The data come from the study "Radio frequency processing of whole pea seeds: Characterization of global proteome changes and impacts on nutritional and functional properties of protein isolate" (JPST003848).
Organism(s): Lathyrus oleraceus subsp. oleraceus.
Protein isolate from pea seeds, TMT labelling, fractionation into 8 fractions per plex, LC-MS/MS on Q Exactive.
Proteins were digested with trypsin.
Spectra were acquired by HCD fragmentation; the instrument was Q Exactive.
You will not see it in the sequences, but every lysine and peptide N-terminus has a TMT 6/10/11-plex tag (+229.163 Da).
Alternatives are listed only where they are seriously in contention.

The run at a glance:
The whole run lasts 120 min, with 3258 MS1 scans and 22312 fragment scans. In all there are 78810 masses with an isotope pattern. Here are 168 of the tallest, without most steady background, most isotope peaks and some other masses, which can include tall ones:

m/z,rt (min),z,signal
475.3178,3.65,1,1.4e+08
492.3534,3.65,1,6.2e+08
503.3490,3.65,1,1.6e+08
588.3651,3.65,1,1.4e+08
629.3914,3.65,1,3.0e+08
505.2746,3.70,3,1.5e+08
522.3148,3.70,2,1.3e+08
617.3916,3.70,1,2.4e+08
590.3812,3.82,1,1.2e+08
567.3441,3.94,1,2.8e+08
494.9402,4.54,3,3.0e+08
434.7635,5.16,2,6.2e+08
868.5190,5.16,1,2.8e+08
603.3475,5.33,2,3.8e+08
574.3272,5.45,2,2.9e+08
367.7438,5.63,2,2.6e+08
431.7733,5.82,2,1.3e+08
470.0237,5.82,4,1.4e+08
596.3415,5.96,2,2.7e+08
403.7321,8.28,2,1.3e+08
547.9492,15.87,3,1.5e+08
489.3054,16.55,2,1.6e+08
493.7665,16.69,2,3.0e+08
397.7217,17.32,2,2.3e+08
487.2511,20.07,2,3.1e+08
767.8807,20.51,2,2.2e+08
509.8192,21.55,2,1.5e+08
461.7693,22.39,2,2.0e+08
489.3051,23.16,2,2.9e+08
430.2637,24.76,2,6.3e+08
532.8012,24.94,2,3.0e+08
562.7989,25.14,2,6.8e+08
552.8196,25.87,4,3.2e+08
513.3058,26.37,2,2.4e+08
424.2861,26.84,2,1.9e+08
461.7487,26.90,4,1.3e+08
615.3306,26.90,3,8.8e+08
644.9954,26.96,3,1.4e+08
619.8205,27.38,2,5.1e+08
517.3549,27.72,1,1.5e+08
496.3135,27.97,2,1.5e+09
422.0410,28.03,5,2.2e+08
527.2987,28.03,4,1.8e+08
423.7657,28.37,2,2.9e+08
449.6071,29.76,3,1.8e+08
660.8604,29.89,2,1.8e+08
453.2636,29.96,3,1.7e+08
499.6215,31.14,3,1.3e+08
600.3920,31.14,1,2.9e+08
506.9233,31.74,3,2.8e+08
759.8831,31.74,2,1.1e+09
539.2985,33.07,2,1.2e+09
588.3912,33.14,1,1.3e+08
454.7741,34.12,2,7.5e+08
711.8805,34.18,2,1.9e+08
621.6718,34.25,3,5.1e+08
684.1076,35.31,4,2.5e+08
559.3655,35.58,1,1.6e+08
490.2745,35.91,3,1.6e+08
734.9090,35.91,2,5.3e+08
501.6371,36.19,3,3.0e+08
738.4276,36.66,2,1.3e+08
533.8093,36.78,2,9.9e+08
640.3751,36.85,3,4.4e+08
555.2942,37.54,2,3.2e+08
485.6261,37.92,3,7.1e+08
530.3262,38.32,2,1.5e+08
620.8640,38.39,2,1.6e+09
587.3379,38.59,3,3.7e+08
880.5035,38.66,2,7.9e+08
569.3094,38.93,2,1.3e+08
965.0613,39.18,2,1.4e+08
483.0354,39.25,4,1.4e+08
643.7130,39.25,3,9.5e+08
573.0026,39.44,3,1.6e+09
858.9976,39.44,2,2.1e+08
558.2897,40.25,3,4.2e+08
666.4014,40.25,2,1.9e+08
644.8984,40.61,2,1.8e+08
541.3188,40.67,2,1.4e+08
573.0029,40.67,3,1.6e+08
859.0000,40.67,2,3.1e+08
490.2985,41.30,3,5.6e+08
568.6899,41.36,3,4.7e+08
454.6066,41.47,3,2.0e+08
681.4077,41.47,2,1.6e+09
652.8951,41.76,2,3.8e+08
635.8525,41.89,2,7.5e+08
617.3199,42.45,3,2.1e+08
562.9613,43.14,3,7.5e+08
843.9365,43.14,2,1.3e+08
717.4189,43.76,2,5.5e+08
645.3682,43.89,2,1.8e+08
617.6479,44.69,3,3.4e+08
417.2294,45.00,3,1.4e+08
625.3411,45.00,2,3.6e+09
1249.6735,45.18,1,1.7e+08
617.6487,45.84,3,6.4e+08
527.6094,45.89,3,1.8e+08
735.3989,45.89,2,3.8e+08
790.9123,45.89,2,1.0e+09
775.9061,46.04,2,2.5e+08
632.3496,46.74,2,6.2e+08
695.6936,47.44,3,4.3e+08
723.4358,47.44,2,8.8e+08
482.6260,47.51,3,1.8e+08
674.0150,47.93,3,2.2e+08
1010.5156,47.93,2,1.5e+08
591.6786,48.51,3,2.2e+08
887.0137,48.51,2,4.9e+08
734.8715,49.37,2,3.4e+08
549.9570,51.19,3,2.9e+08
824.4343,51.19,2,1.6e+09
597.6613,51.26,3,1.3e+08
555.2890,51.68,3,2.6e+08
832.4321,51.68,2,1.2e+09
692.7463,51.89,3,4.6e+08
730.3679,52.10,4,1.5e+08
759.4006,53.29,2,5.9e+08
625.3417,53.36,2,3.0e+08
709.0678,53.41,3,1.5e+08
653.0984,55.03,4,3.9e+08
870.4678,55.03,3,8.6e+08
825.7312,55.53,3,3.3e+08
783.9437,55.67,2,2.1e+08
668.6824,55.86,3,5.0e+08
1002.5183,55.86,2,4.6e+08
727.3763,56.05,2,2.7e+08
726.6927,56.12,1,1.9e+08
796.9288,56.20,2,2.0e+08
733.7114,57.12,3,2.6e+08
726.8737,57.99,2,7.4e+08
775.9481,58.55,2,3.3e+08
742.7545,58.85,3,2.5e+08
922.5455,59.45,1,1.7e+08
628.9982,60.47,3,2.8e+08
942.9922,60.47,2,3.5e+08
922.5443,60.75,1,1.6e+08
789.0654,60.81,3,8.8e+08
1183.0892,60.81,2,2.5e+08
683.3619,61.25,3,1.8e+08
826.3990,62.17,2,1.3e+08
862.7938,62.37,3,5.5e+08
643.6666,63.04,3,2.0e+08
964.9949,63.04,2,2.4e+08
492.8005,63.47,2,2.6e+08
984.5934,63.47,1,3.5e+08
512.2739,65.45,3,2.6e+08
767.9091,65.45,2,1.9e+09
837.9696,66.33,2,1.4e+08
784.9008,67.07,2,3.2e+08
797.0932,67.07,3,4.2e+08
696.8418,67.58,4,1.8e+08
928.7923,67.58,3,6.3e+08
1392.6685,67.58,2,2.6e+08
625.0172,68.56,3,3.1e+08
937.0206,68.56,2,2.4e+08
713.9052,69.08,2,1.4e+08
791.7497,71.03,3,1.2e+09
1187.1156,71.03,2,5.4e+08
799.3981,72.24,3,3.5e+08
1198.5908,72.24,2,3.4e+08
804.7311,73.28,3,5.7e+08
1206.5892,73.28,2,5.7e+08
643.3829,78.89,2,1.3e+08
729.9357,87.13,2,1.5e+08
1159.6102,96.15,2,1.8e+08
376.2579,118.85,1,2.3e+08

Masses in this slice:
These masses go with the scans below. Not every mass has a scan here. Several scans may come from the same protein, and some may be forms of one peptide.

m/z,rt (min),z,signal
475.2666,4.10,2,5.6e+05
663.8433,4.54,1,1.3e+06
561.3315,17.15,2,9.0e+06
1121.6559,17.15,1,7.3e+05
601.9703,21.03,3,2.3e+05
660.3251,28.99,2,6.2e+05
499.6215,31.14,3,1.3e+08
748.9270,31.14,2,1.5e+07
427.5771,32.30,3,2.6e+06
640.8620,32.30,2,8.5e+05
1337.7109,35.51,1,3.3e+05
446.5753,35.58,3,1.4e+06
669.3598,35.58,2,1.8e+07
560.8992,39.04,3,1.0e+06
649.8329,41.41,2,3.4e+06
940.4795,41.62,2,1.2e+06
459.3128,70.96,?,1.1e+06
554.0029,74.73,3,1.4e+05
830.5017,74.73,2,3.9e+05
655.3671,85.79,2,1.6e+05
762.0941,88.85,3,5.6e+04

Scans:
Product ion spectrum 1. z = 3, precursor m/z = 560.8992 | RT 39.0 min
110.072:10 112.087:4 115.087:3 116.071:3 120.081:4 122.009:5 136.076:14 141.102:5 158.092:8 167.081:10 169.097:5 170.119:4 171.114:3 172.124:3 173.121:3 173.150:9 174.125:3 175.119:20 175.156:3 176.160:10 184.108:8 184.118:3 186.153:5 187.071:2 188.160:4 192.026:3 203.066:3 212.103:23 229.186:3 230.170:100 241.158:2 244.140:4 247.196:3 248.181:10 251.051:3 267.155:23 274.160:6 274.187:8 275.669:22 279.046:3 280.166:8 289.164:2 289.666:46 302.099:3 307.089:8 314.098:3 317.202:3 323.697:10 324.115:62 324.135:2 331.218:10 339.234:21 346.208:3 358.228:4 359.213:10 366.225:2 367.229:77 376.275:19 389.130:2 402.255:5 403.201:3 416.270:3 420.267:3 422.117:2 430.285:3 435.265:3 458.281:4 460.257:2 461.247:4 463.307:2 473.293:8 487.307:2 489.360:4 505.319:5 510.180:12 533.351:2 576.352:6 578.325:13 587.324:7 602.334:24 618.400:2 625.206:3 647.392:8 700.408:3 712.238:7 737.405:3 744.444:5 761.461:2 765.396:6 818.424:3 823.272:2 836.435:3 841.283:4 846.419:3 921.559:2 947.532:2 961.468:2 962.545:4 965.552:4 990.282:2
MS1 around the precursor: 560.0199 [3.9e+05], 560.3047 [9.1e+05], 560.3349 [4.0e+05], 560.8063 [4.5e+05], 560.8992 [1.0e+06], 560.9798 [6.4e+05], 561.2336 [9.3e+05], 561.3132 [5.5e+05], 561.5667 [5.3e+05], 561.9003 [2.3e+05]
Ions assigned: no ion series assigned
Proposed peptides: unidentified
Seems to contain ions of: TAAEYATPAAEK (3+), giving 376.275 [y1] | 402.255 [b2] | 473.293 [b3] | 505.319 [y2] | 576.352 [y3] | 602.334 [b4] | 647.392 [y4] | 744.444 [y5] | 765.396 [b5] | 836.435 [b6]

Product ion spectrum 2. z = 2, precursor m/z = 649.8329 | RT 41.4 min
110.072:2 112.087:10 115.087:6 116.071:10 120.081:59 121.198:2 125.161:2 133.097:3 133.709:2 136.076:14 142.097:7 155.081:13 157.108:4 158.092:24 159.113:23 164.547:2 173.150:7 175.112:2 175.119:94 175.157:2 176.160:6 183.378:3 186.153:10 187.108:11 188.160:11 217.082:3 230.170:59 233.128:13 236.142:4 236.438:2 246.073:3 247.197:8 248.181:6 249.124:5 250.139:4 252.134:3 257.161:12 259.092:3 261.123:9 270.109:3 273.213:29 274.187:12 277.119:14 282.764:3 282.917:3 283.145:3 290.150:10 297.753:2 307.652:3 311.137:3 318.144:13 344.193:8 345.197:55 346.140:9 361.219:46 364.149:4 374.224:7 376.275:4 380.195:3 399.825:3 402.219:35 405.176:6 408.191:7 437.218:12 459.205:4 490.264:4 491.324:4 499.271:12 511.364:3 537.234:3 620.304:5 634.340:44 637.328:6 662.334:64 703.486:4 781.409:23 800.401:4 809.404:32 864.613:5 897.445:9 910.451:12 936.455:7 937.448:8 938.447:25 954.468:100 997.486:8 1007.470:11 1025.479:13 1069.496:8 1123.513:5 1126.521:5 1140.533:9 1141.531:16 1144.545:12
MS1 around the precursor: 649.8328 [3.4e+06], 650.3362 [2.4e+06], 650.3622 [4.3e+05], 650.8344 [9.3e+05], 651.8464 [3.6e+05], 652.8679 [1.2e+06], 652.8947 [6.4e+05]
Ions assigned: 954.468 [y8] | 175.119 [y1] | 662.334 [b4] | 120.081 [immonium F] | 230.170 [whole tag] | 345.197 [b1] | 361.219 [y3] | 634.340 [a4] | 402.219 [b2] | 809.404 [b5] | 938.447 [b6] | 158.092 [y1-NH3] | 159.113 [int(SV-CO)] | 781.409 [a5] | 136.076 [immonium Y] | 277.119 [int(FE)] | 155.081 [int(GP)] | 318.144 [int(GPY)] | 233.128 [int(PY-CO)] | 1025.479 [b7] | 274.187 [y2] | 910.451 [a6] | 257.161 [y2-NH3] | 499.271 [b3] | 1007.470 [b7-H2O] | 187.108 [int(SV)] | 112.087 [immonium R-NH3] | 261.123 [int(PY)] | 897.445 [y7] | 346.140 [int(FES-H2O)] | 344.193 [y3-NH3] | 937.448 [y8-NH3] | 997.486 [a7] | 408.191 [int(PYF)] | 374.224 [a2] | 936.455 [y8-H2O] | 637.328 [y5] | 249.124 [int(FE-CO)] | 620.304 [y5-NH3] | 157.108 [y1-H2O] | 364.149 [int(FES)] | 490.264 [y4] | 800.401 [y6] | 537.234 [int(PYFE)] | 283.145 [int(YF-CO)] | 311.137 [int(YF)] | 217.082 [int(ES)]
Proposed peptides:
1. DGPYFESVR (99%)
Source protein: folate gamma-glutamyl hydrolase (KIW84_056597, A0A9D4X0Z7)

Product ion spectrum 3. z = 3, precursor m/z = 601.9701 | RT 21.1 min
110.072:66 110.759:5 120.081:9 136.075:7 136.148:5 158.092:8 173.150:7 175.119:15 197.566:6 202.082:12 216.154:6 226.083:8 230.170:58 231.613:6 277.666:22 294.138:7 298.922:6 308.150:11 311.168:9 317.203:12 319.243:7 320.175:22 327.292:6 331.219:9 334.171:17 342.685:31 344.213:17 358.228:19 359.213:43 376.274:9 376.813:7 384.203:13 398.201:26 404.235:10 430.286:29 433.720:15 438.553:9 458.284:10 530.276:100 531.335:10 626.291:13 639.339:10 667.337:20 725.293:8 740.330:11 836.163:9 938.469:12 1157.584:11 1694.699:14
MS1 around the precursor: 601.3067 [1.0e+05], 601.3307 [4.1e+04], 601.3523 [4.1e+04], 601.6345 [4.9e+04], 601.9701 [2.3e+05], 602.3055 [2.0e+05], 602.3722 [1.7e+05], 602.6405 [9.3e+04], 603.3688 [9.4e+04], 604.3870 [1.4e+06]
Ions assigned: 530.276 [b3] | 110.072 [immonium H] | 230.170 [whole tag] | 398.201 [b5^2+] | 667.337 [b4] | 334.171 [b4^2+] | 344.213 [b1] | 175.119 [y1] | 433.720 [b6^2+] | 626.291 [y5] | 202.082 [int(NS)] | 938.469 [y8] | 740.330 [y6] | 639.339 [a4] | 158.092 [y1-NH3] | 136.075 [immonium Y]
Proposed peptides:
1. NADHQAVVNSNYSR (99%)
Source protein: Naringenin,2-oxoglutarate 3-dioxygenase (KIW84_043023, A0A9D4XGB9)

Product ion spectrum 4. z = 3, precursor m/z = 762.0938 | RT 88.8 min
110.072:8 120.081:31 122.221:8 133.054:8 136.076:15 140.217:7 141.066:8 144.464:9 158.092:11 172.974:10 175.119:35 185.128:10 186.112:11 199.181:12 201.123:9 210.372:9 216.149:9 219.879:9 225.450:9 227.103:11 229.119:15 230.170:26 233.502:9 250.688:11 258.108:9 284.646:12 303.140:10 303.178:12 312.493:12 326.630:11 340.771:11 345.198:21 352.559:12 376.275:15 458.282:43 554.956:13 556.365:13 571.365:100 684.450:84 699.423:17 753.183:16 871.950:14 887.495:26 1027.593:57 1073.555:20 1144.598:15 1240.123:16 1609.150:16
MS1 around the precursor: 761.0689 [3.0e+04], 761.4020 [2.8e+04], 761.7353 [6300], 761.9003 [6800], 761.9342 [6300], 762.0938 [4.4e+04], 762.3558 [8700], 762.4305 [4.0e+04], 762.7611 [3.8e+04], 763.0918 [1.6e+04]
Ions assigned: 571.365 [b3] | 684.450 [b4] | 1027.593 [b7] | 458.282 [b2] | 175.119 [y1] | 230.170 [whole tag] | 887.495 [y7] | 345.198 [b1] | 1073.555 [y9] | 229.119 [int(LD)] | 1144.598 [y10] | 303.178 [y2] | 158.092 [y1-NH3] | 185.128 [int(IA)] | 201.123 [int(LD-CO)] | 258.108 [int(AAD)]
Proposed peptides:
1. DILLLDDIAADETLQLQR (99%)
Source protein: Centromere/kinetochore protein zw10 (KIW84_020885, A0A9D5B7Y1)

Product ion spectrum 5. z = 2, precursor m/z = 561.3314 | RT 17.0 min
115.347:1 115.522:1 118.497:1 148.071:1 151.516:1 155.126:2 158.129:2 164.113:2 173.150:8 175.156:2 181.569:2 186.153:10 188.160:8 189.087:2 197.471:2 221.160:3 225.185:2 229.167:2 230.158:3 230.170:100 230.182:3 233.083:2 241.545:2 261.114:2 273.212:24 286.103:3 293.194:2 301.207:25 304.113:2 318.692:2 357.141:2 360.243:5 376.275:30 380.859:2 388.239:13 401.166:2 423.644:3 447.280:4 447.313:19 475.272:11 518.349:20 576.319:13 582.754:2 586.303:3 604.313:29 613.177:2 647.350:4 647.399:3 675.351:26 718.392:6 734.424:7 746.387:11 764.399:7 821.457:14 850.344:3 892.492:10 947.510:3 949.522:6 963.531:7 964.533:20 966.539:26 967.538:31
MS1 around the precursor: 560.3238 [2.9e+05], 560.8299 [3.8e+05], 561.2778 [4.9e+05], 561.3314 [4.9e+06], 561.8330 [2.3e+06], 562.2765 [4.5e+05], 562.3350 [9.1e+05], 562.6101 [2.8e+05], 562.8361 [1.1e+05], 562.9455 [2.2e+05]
Ions assigned: 230.170 [whole tag] | 376.275 [y1] | 604.313 [b4] | 675.351 [b5] | 301.207 [b1] | 273.212 [a1] | 518.349 [y3] | 447.313 [y2] | 821.457 [y6] | 388.239 [b2] | 576.319 [a4] | 746.387 [b6] | 475.272 [b3] | 734.424 [y5] | 718.392 [a6] | 360.243 [a2] | 447.280 [a3] | 647.399 [y4] | 586.303 [b4-H2O] | 286.103 [int(SSE-H2O)] | 304.113 [int(SSE)]
Proposed peptides:
1. ASSEAAK (99%)
Source protein: Aldehyde dehydrogenase family 7 member A1 (P25795)

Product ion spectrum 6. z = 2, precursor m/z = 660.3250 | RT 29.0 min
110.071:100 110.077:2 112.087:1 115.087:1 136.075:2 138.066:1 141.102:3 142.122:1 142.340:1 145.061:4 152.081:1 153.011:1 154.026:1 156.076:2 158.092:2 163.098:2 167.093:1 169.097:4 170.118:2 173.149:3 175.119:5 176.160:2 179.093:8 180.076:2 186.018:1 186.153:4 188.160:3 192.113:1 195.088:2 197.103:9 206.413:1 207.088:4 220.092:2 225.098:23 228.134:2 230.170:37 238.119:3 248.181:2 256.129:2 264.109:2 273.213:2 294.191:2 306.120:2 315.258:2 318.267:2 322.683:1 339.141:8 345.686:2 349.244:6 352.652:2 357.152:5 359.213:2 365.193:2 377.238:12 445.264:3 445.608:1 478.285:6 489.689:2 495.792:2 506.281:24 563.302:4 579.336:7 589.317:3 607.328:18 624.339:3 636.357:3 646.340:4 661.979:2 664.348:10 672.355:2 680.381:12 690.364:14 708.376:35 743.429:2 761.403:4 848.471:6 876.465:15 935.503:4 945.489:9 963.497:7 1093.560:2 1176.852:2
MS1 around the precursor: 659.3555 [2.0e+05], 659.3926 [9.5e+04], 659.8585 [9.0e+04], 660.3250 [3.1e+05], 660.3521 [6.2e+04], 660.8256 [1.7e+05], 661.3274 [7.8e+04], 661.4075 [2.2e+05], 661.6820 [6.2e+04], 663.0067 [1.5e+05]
Ions assigned: 110.071 [immonium H] | 230.170 [whole tag] | 708.376 [b4] | 506.281 [b2] | 225.098 [int(SH)] | 607.328 [b3] | 876.465 [b6] | 690.364 [b4-H2O] | 377.238 [b1] | 680.381 [a4] | 197.103 [int(SH-CO)] | 945.489 [b7-H2O] | 339.141 [y4-H2O] | 963.497 [b7] | 579.336 [a3] | 478.285 [a2] | 848.471 [a6] | 349.244 [a1] | 357.152 [y4] | 169.097 [int(PA)] | 935.503 [a7] | 207.088 [int(SH-H2O)] | 145.061 [int(SG)] | 589.317 [b3-H2O] | 141.102 [int(PA-CO)] | 238.119 [int(PAS-H2O)] | 220.092 [y3] | 256.129 [int(PAS)]
Proposed peptides:
1. FETTPASHSGG (99%)
Source protein: Adenylyl cyclase-associated protein (KIW84_074285, A0A9D5A099)

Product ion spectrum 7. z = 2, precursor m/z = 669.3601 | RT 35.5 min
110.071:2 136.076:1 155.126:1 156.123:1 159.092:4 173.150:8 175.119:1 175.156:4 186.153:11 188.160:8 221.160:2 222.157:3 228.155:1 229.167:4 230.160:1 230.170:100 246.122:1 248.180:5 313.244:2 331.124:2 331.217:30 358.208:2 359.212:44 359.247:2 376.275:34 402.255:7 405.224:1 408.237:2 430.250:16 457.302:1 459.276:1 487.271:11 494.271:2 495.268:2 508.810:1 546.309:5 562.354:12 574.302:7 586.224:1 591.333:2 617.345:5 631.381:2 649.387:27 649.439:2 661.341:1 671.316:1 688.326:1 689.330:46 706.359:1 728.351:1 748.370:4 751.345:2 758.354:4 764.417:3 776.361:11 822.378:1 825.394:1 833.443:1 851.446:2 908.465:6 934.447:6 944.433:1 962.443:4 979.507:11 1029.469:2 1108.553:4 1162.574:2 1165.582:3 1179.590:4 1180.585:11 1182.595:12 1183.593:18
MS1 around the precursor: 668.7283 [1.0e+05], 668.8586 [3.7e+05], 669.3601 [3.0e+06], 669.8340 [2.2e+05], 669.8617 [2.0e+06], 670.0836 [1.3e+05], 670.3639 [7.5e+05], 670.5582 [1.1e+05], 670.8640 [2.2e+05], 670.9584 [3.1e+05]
Ions assigned: 230.170 [whole tag] | 689.330 [b5] | 359.212 [b1] | 376.275 [y1] | 331.217 [a1] | 649.387 [y3] | 430.250 [b2] | 562.354 [y2] | 776.361 [b6] | 487.271 [b3] | 979.507 [y7] | 402.255 [a2] | 574.302 [b4] | 908.465 [y6] | 934.447 [a7] | 546.309 [a4] | 159.092 [immonium W] | 758.354 [b6-H2O] | 962.443 [b7] | 748.370 [a6] | 764.417 [y4] | 851.446 [y5] | 331.124 [int(AGSD)] | 631.381 [y3-H2O] | 359.247 [y1-NH3] | 459.276 [a3] | 944.433 [b7-H2O] | 671.316 [b5-H2O]
Proposed peptides:
1. EAGSDSWK (99%)
Source protein: Aldehyde dehydrogenase family 7 member A1 (P25795)

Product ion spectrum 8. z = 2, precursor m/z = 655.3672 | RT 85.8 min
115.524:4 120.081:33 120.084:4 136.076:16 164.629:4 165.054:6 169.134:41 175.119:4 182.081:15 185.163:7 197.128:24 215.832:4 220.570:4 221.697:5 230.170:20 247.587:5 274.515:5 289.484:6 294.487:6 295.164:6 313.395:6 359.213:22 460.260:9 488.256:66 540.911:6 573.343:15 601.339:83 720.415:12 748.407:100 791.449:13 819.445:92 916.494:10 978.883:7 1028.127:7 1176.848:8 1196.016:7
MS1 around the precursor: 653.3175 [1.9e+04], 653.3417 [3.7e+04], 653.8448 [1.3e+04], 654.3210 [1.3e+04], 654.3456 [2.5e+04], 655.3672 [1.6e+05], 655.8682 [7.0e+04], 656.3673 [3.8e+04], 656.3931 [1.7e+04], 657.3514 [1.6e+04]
Ions assigned: 748.407 [b4] | 819.445 [b5] | 601.339 [b3] | 488.256 [b2] | 169.134 [int(PV-CO)] | 120.081 [immonium F] | 197.128 [int(PV)] | 359.213 [b1] | 230.170 [whole tag] | 136.076 [immonium Y] | 182.081 [y1] | 573.343 [a3] | 791.449 [a5] | 720.415 [a4] | 916.494 [b6] | 460.260 [a2] | 295.164 [y2]
Proposed peptides:
1. EELFAPVLY (99%)
Source protein: Aldehyde dehydrogenase family 7 member A1 (P25795)

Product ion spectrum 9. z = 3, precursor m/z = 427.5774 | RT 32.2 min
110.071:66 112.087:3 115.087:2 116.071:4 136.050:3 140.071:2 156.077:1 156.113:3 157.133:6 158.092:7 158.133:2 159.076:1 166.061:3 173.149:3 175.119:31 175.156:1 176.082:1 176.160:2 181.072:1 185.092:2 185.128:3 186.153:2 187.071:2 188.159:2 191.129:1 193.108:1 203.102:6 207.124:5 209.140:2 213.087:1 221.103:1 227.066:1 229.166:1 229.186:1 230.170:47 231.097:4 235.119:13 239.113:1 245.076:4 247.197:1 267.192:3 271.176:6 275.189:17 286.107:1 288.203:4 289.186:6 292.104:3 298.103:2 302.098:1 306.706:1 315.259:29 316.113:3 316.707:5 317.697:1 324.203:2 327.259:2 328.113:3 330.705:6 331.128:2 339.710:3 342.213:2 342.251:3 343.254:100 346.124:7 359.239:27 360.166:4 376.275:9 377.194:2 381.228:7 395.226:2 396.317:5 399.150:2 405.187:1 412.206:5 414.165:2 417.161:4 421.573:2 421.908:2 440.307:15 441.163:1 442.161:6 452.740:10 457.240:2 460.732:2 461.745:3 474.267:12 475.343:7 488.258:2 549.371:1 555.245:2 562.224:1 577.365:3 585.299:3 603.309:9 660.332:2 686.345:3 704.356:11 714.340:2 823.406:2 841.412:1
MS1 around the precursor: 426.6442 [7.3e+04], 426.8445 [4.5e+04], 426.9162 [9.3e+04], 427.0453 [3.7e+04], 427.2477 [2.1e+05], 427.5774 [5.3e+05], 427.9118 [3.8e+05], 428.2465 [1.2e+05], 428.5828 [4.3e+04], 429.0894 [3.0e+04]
Ions assigned: 343.254 [b1] | 110.071 [immonium H] | 230.170 [whole tag] | 175.119 [y1] | 315.259 [a1] | 359.239 [y3] | 440.307 [b2] | 235.119 [int(PH)] | 474.267 [y4] | 704.356 [y6] | 452.740 [b6-H2O^2+] | 603.309 [y5] | 158.092 [y1-NH3] | 346.124 [int(TED)] | 271.176 [y2-NH3] | 289.186 [b3^2+] | 157.133 [int(AI-CO)] | 203.102 [int(TE-CO)] | 330.705 [b4-H2O^2+] | 412.206 [y7-H2O^2+] | 207.124 [int(PH-CO)] | 231.097 [int(TE)] | 417.161 [int(TEDA)] | 245.076 [int(ED)] | 288.203 [y2] | 461.745 [b6^2+] | 585.299 [y5-H2O] | 316.113 [int(EDA)] | 112.087 [immonium R-NH3] | 577.365 [b3] | 185.128 [int(AI)] | 686.345 [y6-H2O] | 328.113 [int(TED-H2O)] | 339.710 [b4^2+] | 421.908 [prec-H2O^3+ isotope] | 395.226 [b5-H2O^2+] | 342.213 [y3-NH3] | 460.732 [y8-H2O^2+] | 457.240 [y4-NH3] | 187.071 [int(DA)] | 421.573 [prec-H2O^3+] | 298.103 [int(EDA-H2O)] | 488.258 [b7-H2O^2+] | 823.406 [y7-H2O] | 159.076 [int(DA-CO)] | 239.113 [int(HT)] | 227.066 [int(ED-H2O)] | 221.103 [int(HT-H2O)] | 841.412 [y7] | 213.087 [int(TE-H2O)] | 549.371 [a3]
Proposed peptides:
1. IPHTEDAIR (99%)
Source protein: folate gamma-glutamyl hydrolase (KIW84_056597, A0A9D4X0Z7)

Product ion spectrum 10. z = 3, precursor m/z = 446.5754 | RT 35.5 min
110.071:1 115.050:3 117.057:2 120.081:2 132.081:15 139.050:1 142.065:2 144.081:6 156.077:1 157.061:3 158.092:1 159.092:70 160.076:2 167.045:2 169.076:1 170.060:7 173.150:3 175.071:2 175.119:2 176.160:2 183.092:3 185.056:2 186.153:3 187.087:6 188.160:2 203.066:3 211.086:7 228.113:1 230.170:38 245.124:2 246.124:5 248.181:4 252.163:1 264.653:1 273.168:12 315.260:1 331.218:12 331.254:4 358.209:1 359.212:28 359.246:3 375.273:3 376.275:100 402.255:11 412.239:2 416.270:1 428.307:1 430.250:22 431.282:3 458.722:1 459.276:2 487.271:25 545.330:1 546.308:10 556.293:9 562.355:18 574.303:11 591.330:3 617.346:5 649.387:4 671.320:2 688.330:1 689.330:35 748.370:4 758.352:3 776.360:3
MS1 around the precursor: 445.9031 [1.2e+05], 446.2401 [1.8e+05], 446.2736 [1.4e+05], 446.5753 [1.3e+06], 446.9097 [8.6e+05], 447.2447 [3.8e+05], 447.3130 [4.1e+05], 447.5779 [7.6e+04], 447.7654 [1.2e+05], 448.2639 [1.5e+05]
Same neutral mass as scan 7, at another charge and at about the same time. The peaks in common include scan 7's b2, b3, b4, b5, b6, y1, y2 and y3.
Ions assigned: 376.275 [y1] | 159.092 [immonium W] | 230.170 [whole tag] | 689.330 [b5] | 359.212 [b1] | 487.271 [b3] | 430.250 [b2] | 562.355 [y2] | 273.168 [y2-NH3^2+] | 331.218 [a1] | 402.255 [a2] | 574.303 [b4] | 546.308 [a4] | 556.293 [b4-H2O] | 649.387 [y3] | 748.370 [a6] | 776.360 [b6] | 359.246 [y1-NH3] | 758.352 [b6-H2O] | 203.066 [int(SD)] | 671.320 [b5-H2O] | 459.276 [a3] | 412.239 [b2-H2O] | 185.056 [int(SD-H2O)] | 175.071 [int(SD-CO)] | 545.330 [y2-NH3]
Proposed peptides:
1. EAGSDSWK (99%)
Source protein: Aldehyde dehydrogenase family 7 member A1 (P25795)

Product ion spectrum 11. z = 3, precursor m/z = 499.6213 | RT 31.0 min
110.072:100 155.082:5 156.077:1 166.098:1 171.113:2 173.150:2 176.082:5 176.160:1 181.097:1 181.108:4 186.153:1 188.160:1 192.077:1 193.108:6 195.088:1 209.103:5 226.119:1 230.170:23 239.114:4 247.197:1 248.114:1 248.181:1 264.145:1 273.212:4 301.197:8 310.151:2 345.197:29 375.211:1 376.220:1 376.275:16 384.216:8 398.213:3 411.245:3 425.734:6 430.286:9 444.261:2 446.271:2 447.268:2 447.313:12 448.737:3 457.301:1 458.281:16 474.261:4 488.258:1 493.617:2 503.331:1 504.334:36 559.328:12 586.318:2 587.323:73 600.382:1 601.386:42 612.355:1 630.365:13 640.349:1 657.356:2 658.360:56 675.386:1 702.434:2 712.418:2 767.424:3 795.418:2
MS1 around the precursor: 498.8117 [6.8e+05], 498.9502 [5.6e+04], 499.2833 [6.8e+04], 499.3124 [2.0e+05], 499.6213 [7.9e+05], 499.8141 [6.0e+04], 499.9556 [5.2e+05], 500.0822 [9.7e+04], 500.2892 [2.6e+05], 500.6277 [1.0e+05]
Ions assigned: 110.072 [immonium H] | 587.323 [b3] | 658.360 [b4] | 601.386 [y4] | 504.334 [y3] | 345.197 [b1] | 230.170 [whole tag] | 458.281 [b2] | 376.275 [y1] | 630.365 [a4] | 559.328 [a3] | 447.313 [y2] | 430.286 [a2] | 301.197 [y4^2+] | 209.103 [int(AH)] | 155.082 [int(PG)] | 239.114 [int(HT)] | 181.108 [int(AH-CO)] | 398.213 [b5^2+] | 448.737 [b6^2+] | 767.424 [a5] | 411.245 [y6-H2O^2+] | 795.418 [b5] | 702.434 [y5] | 493.617 [prec-H2O^3+] | 310.151 [int(AHT)] | 226.119 [int(PGA)] | 488.258 [b7-H2O^2+] | 640.349 [b4-H2O]
Proposed peptides:
1. DIEAHTPGAK (99%)
Source protein: thioredoxin-dependent peroxiredoxin (KIW84_072235, A0A9D4ZWX1)

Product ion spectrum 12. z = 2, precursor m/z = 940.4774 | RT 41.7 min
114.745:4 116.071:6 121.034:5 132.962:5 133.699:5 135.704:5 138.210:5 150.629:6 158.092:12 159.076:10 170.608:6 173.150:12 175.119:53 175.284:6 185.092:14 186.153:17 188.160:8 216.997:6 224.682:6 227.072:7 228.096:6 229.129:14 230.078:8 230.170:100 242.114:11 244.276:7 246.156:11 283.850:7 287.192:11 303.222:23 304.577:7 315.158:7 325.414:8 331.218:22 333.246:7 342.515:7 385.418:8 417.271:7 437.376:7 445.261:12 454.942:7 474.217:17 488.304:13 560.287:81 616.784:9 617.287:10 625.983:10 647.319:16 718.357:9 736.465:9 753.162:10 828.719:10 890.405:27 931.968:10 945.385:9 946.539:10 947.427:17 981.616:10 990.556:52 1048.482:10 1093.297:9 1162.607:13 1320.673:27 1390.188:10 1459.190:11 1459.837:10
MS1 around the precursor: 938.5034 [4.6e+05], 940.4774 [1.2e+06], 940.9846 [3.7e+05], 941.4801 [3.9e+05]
Ions assigned: 230.170 [whole tag] | 560.287 [b3] | 175.119 [y1] | 990.556 [y10] | 890.405 [b7] | 1320.673 [y14] | 303.222 [a1] | 331.218 [b1] | 947.427 [b8] | 647.319 [b4] | 229.129 [y2-NH3] | 1162.607 [y12] | 445.261 [b2] | 158.092 [y1-NH3] | 246.156 [y2] | 1048.482 [b9] | 931.968 [prec-NH3^2+] | 159.076 [int(SA)] | 718.357 [b5] | 230.078 [int(ND)]
Proposed peptides:
1. TNDSAGDGTTTASILAR (90%)
Source protein: RuBisCO large subunit-binding protein subunit alpha, chloroplastic (P08926)

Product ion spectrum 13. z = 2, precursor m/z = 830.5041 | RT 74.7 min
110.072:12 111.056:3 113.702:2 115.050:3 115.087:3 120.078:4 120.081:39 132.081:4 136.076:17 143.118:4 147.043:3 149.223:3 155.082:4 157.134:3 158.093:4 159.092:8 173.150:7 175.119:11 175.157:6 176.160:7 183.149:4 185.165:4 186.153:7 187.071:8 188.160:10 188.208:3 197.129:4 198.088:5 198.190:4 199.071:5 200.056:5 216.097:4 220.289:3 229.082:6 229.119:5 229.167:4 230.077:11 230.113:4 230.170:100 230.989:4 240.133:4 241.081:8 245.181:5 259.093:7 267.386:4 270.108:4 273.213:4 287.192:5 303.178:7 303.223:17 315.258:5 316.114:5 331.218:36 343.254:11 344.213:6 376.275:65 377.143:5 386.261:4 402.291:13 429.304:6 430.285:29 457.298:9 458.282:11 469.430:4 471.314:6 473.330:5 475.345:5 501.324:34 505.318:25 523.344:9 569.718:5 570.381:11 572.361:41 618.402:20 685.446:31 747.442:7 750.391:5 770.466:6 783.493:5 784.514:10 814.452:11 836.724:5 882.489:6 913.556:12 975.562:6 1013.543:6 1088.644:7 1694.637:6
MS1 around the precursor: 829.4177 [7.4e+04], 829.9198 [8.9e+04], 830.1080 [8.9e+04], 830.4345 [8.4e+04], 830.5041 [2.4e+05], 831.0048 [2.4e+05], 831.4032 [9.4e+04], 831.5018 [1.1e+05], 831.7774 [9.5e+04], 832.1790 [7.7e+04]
Ions assigned: 230.170 [whole tag] | 376.275 [y1] | 572.361 [b4] | 331.218 [b1] | 501.324 [b3] | 685.446 [b5] | 430.285 [b2] | 505.318 [y2] | 618.402 [y3] | 303.223 [a1] | 402.291 [a2] | 913.556 [b7] | 784.514 [b6] | 1088.644 [y7] | 747.442 [y4] | 975.562 [y6] | 473.330 [a3]
Proposed peptides:
1. TVAALVEELEK (99%)
Source protein: RuBisCO large subunit-binding protein subunit alpha, chloroplastic (P08926)

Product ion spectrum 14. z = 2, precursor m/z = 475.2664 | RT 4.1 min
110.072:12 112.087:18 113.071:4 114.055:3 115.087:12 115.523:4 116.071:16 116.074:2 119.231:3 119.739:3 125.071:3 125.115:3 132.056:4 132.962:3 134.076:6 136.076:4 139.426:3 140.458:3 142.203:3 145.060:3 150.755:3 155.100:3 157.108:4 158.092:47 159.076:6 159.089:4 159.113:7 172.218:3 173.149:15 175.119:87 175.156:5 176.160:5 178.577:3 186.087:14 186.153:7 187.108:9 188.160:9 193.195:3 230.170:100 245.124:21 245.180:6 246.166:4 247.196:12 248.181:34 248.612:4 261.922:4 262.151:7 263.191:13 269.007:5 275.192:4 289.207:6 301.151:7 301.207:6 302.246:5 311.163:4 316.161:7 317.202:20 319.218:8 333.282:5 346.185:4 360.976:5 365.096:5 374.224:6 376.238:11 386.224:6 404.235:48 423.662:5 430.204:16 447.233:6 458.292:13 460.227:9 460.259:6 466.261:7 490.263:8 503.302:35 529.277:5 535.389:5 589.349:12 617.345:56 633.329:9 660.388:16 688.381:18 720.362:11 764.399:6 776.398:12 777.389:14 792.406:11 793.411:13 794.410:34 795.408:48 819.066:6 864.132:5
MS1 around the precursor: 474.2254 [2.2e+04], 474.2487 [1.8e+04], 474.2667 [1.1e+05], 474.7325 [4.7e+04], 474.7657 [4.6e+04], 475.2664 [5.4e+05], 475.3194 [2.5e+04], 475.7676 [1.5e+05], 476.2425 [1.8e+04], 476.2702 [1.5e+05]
Ions assigned: no ion series assigned
Proposed peptides: none found

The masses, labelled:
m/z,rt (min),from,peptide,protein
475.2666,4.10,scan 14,unknown,-
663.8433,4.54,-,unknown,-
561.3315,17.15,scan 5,ASSEAAK,Aldehyde dehydrogenase family 7 member A1 (P25795)
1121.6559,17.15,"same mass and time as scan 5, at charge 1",ASSEAAK,Aldehyde dehydrogenase family 7 member A1 (P25795)
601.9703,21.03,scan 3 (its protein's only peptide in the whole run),NADHQAVVNSNYSR,"Naringenin,2-oxoglutarate 3-dioxygenase (A0A9D4XGB9) (rests on one peptide)"
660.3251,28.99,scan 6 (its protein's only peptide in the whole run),FETTPASHSGG,Adenylyl cyclase-associated protein (A0A9D5A099) (rests on one peptide)
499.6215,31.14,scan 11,DIEAHTPGAK,thioredoxin-dependent peroxiredoxin (A0A9D4ZWX1)
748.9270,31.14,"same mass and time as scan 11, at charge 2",DIEAHTPGAK,thioredoxin-dependent peroxiredoxin (A0A9D4ZWX1)
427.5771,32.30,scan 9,IPHTEDAIR,folate gamma-glutamyl hydrolase (A0A9D4X0Z7)
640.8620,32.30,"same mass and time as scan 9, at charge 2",IPHTEDAIR,folate gamma-glutamyl hydrolase (A0A9D4X0Z7)
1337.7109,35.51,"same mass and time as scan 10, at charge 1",EAGSDSWK,Aldehyde dehydrogenase family 7 member A1 (P25795)
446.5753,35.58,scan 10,EAGSDSWK,Aldehyde dehydrogenase family 7 member A1 (P25795)
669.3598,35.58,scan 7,EAGSDSWK,Aldehyde dehydrogenase family 7 member A1 (P25795)
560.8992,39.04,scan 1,unknown,-
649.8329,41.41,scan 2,DGPYFESVR,folate gamma-glutamyl hydrolase (A0A9D4X0Z7)
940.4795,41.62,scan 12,TNDSAGDGTTTASILAR,"RuBisCO large subunit-binding protein subunit alpha, chloroplastic (P08926)"
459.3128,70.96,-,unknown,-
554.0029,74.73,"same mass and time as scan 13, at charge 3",TVAALVEELEK,"RuBisCO large subunit-binding protein subunit alpha, chloroplastic (P08926)"
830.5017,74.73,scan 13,TVAALVEELEK,"RuBisCO large subunit-binding protein subunit alpha, chloroplastic (P08926)"
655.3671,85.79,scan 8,EELFAPVLY,Aldehyde dehydrogenase family 7 member A1 (P25795)
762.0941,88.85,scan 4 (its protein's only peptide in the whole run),DILLLDDIAADETLQLQR,Centromere/kinetochore protein zw10 (A0A9D5B7Y1) (rests on one peptide)

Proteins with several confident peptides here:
- Scans 2 and 9: 2 peptides of folate gamma-glutamyl hydrolase (KIW84_056597, A0A9D4X0Z7). These scans cover residues 119-127 and 275-283 of its 335 residues.
- Scans 5, 7, 8 and 10: 3 peptides of Aldehyde dehydrogenase family 7 member A1 (P25795). These scans cover residues 64-70, 395-403 and 476-483 of its 508 residues.
- Scans 12 and 13: 2 peptides of RuBisCO large subunit-binding protein subunit alpha, chloroplastic (P08926). These scans cover residues 126-142 and 168-178 of its 587 residues.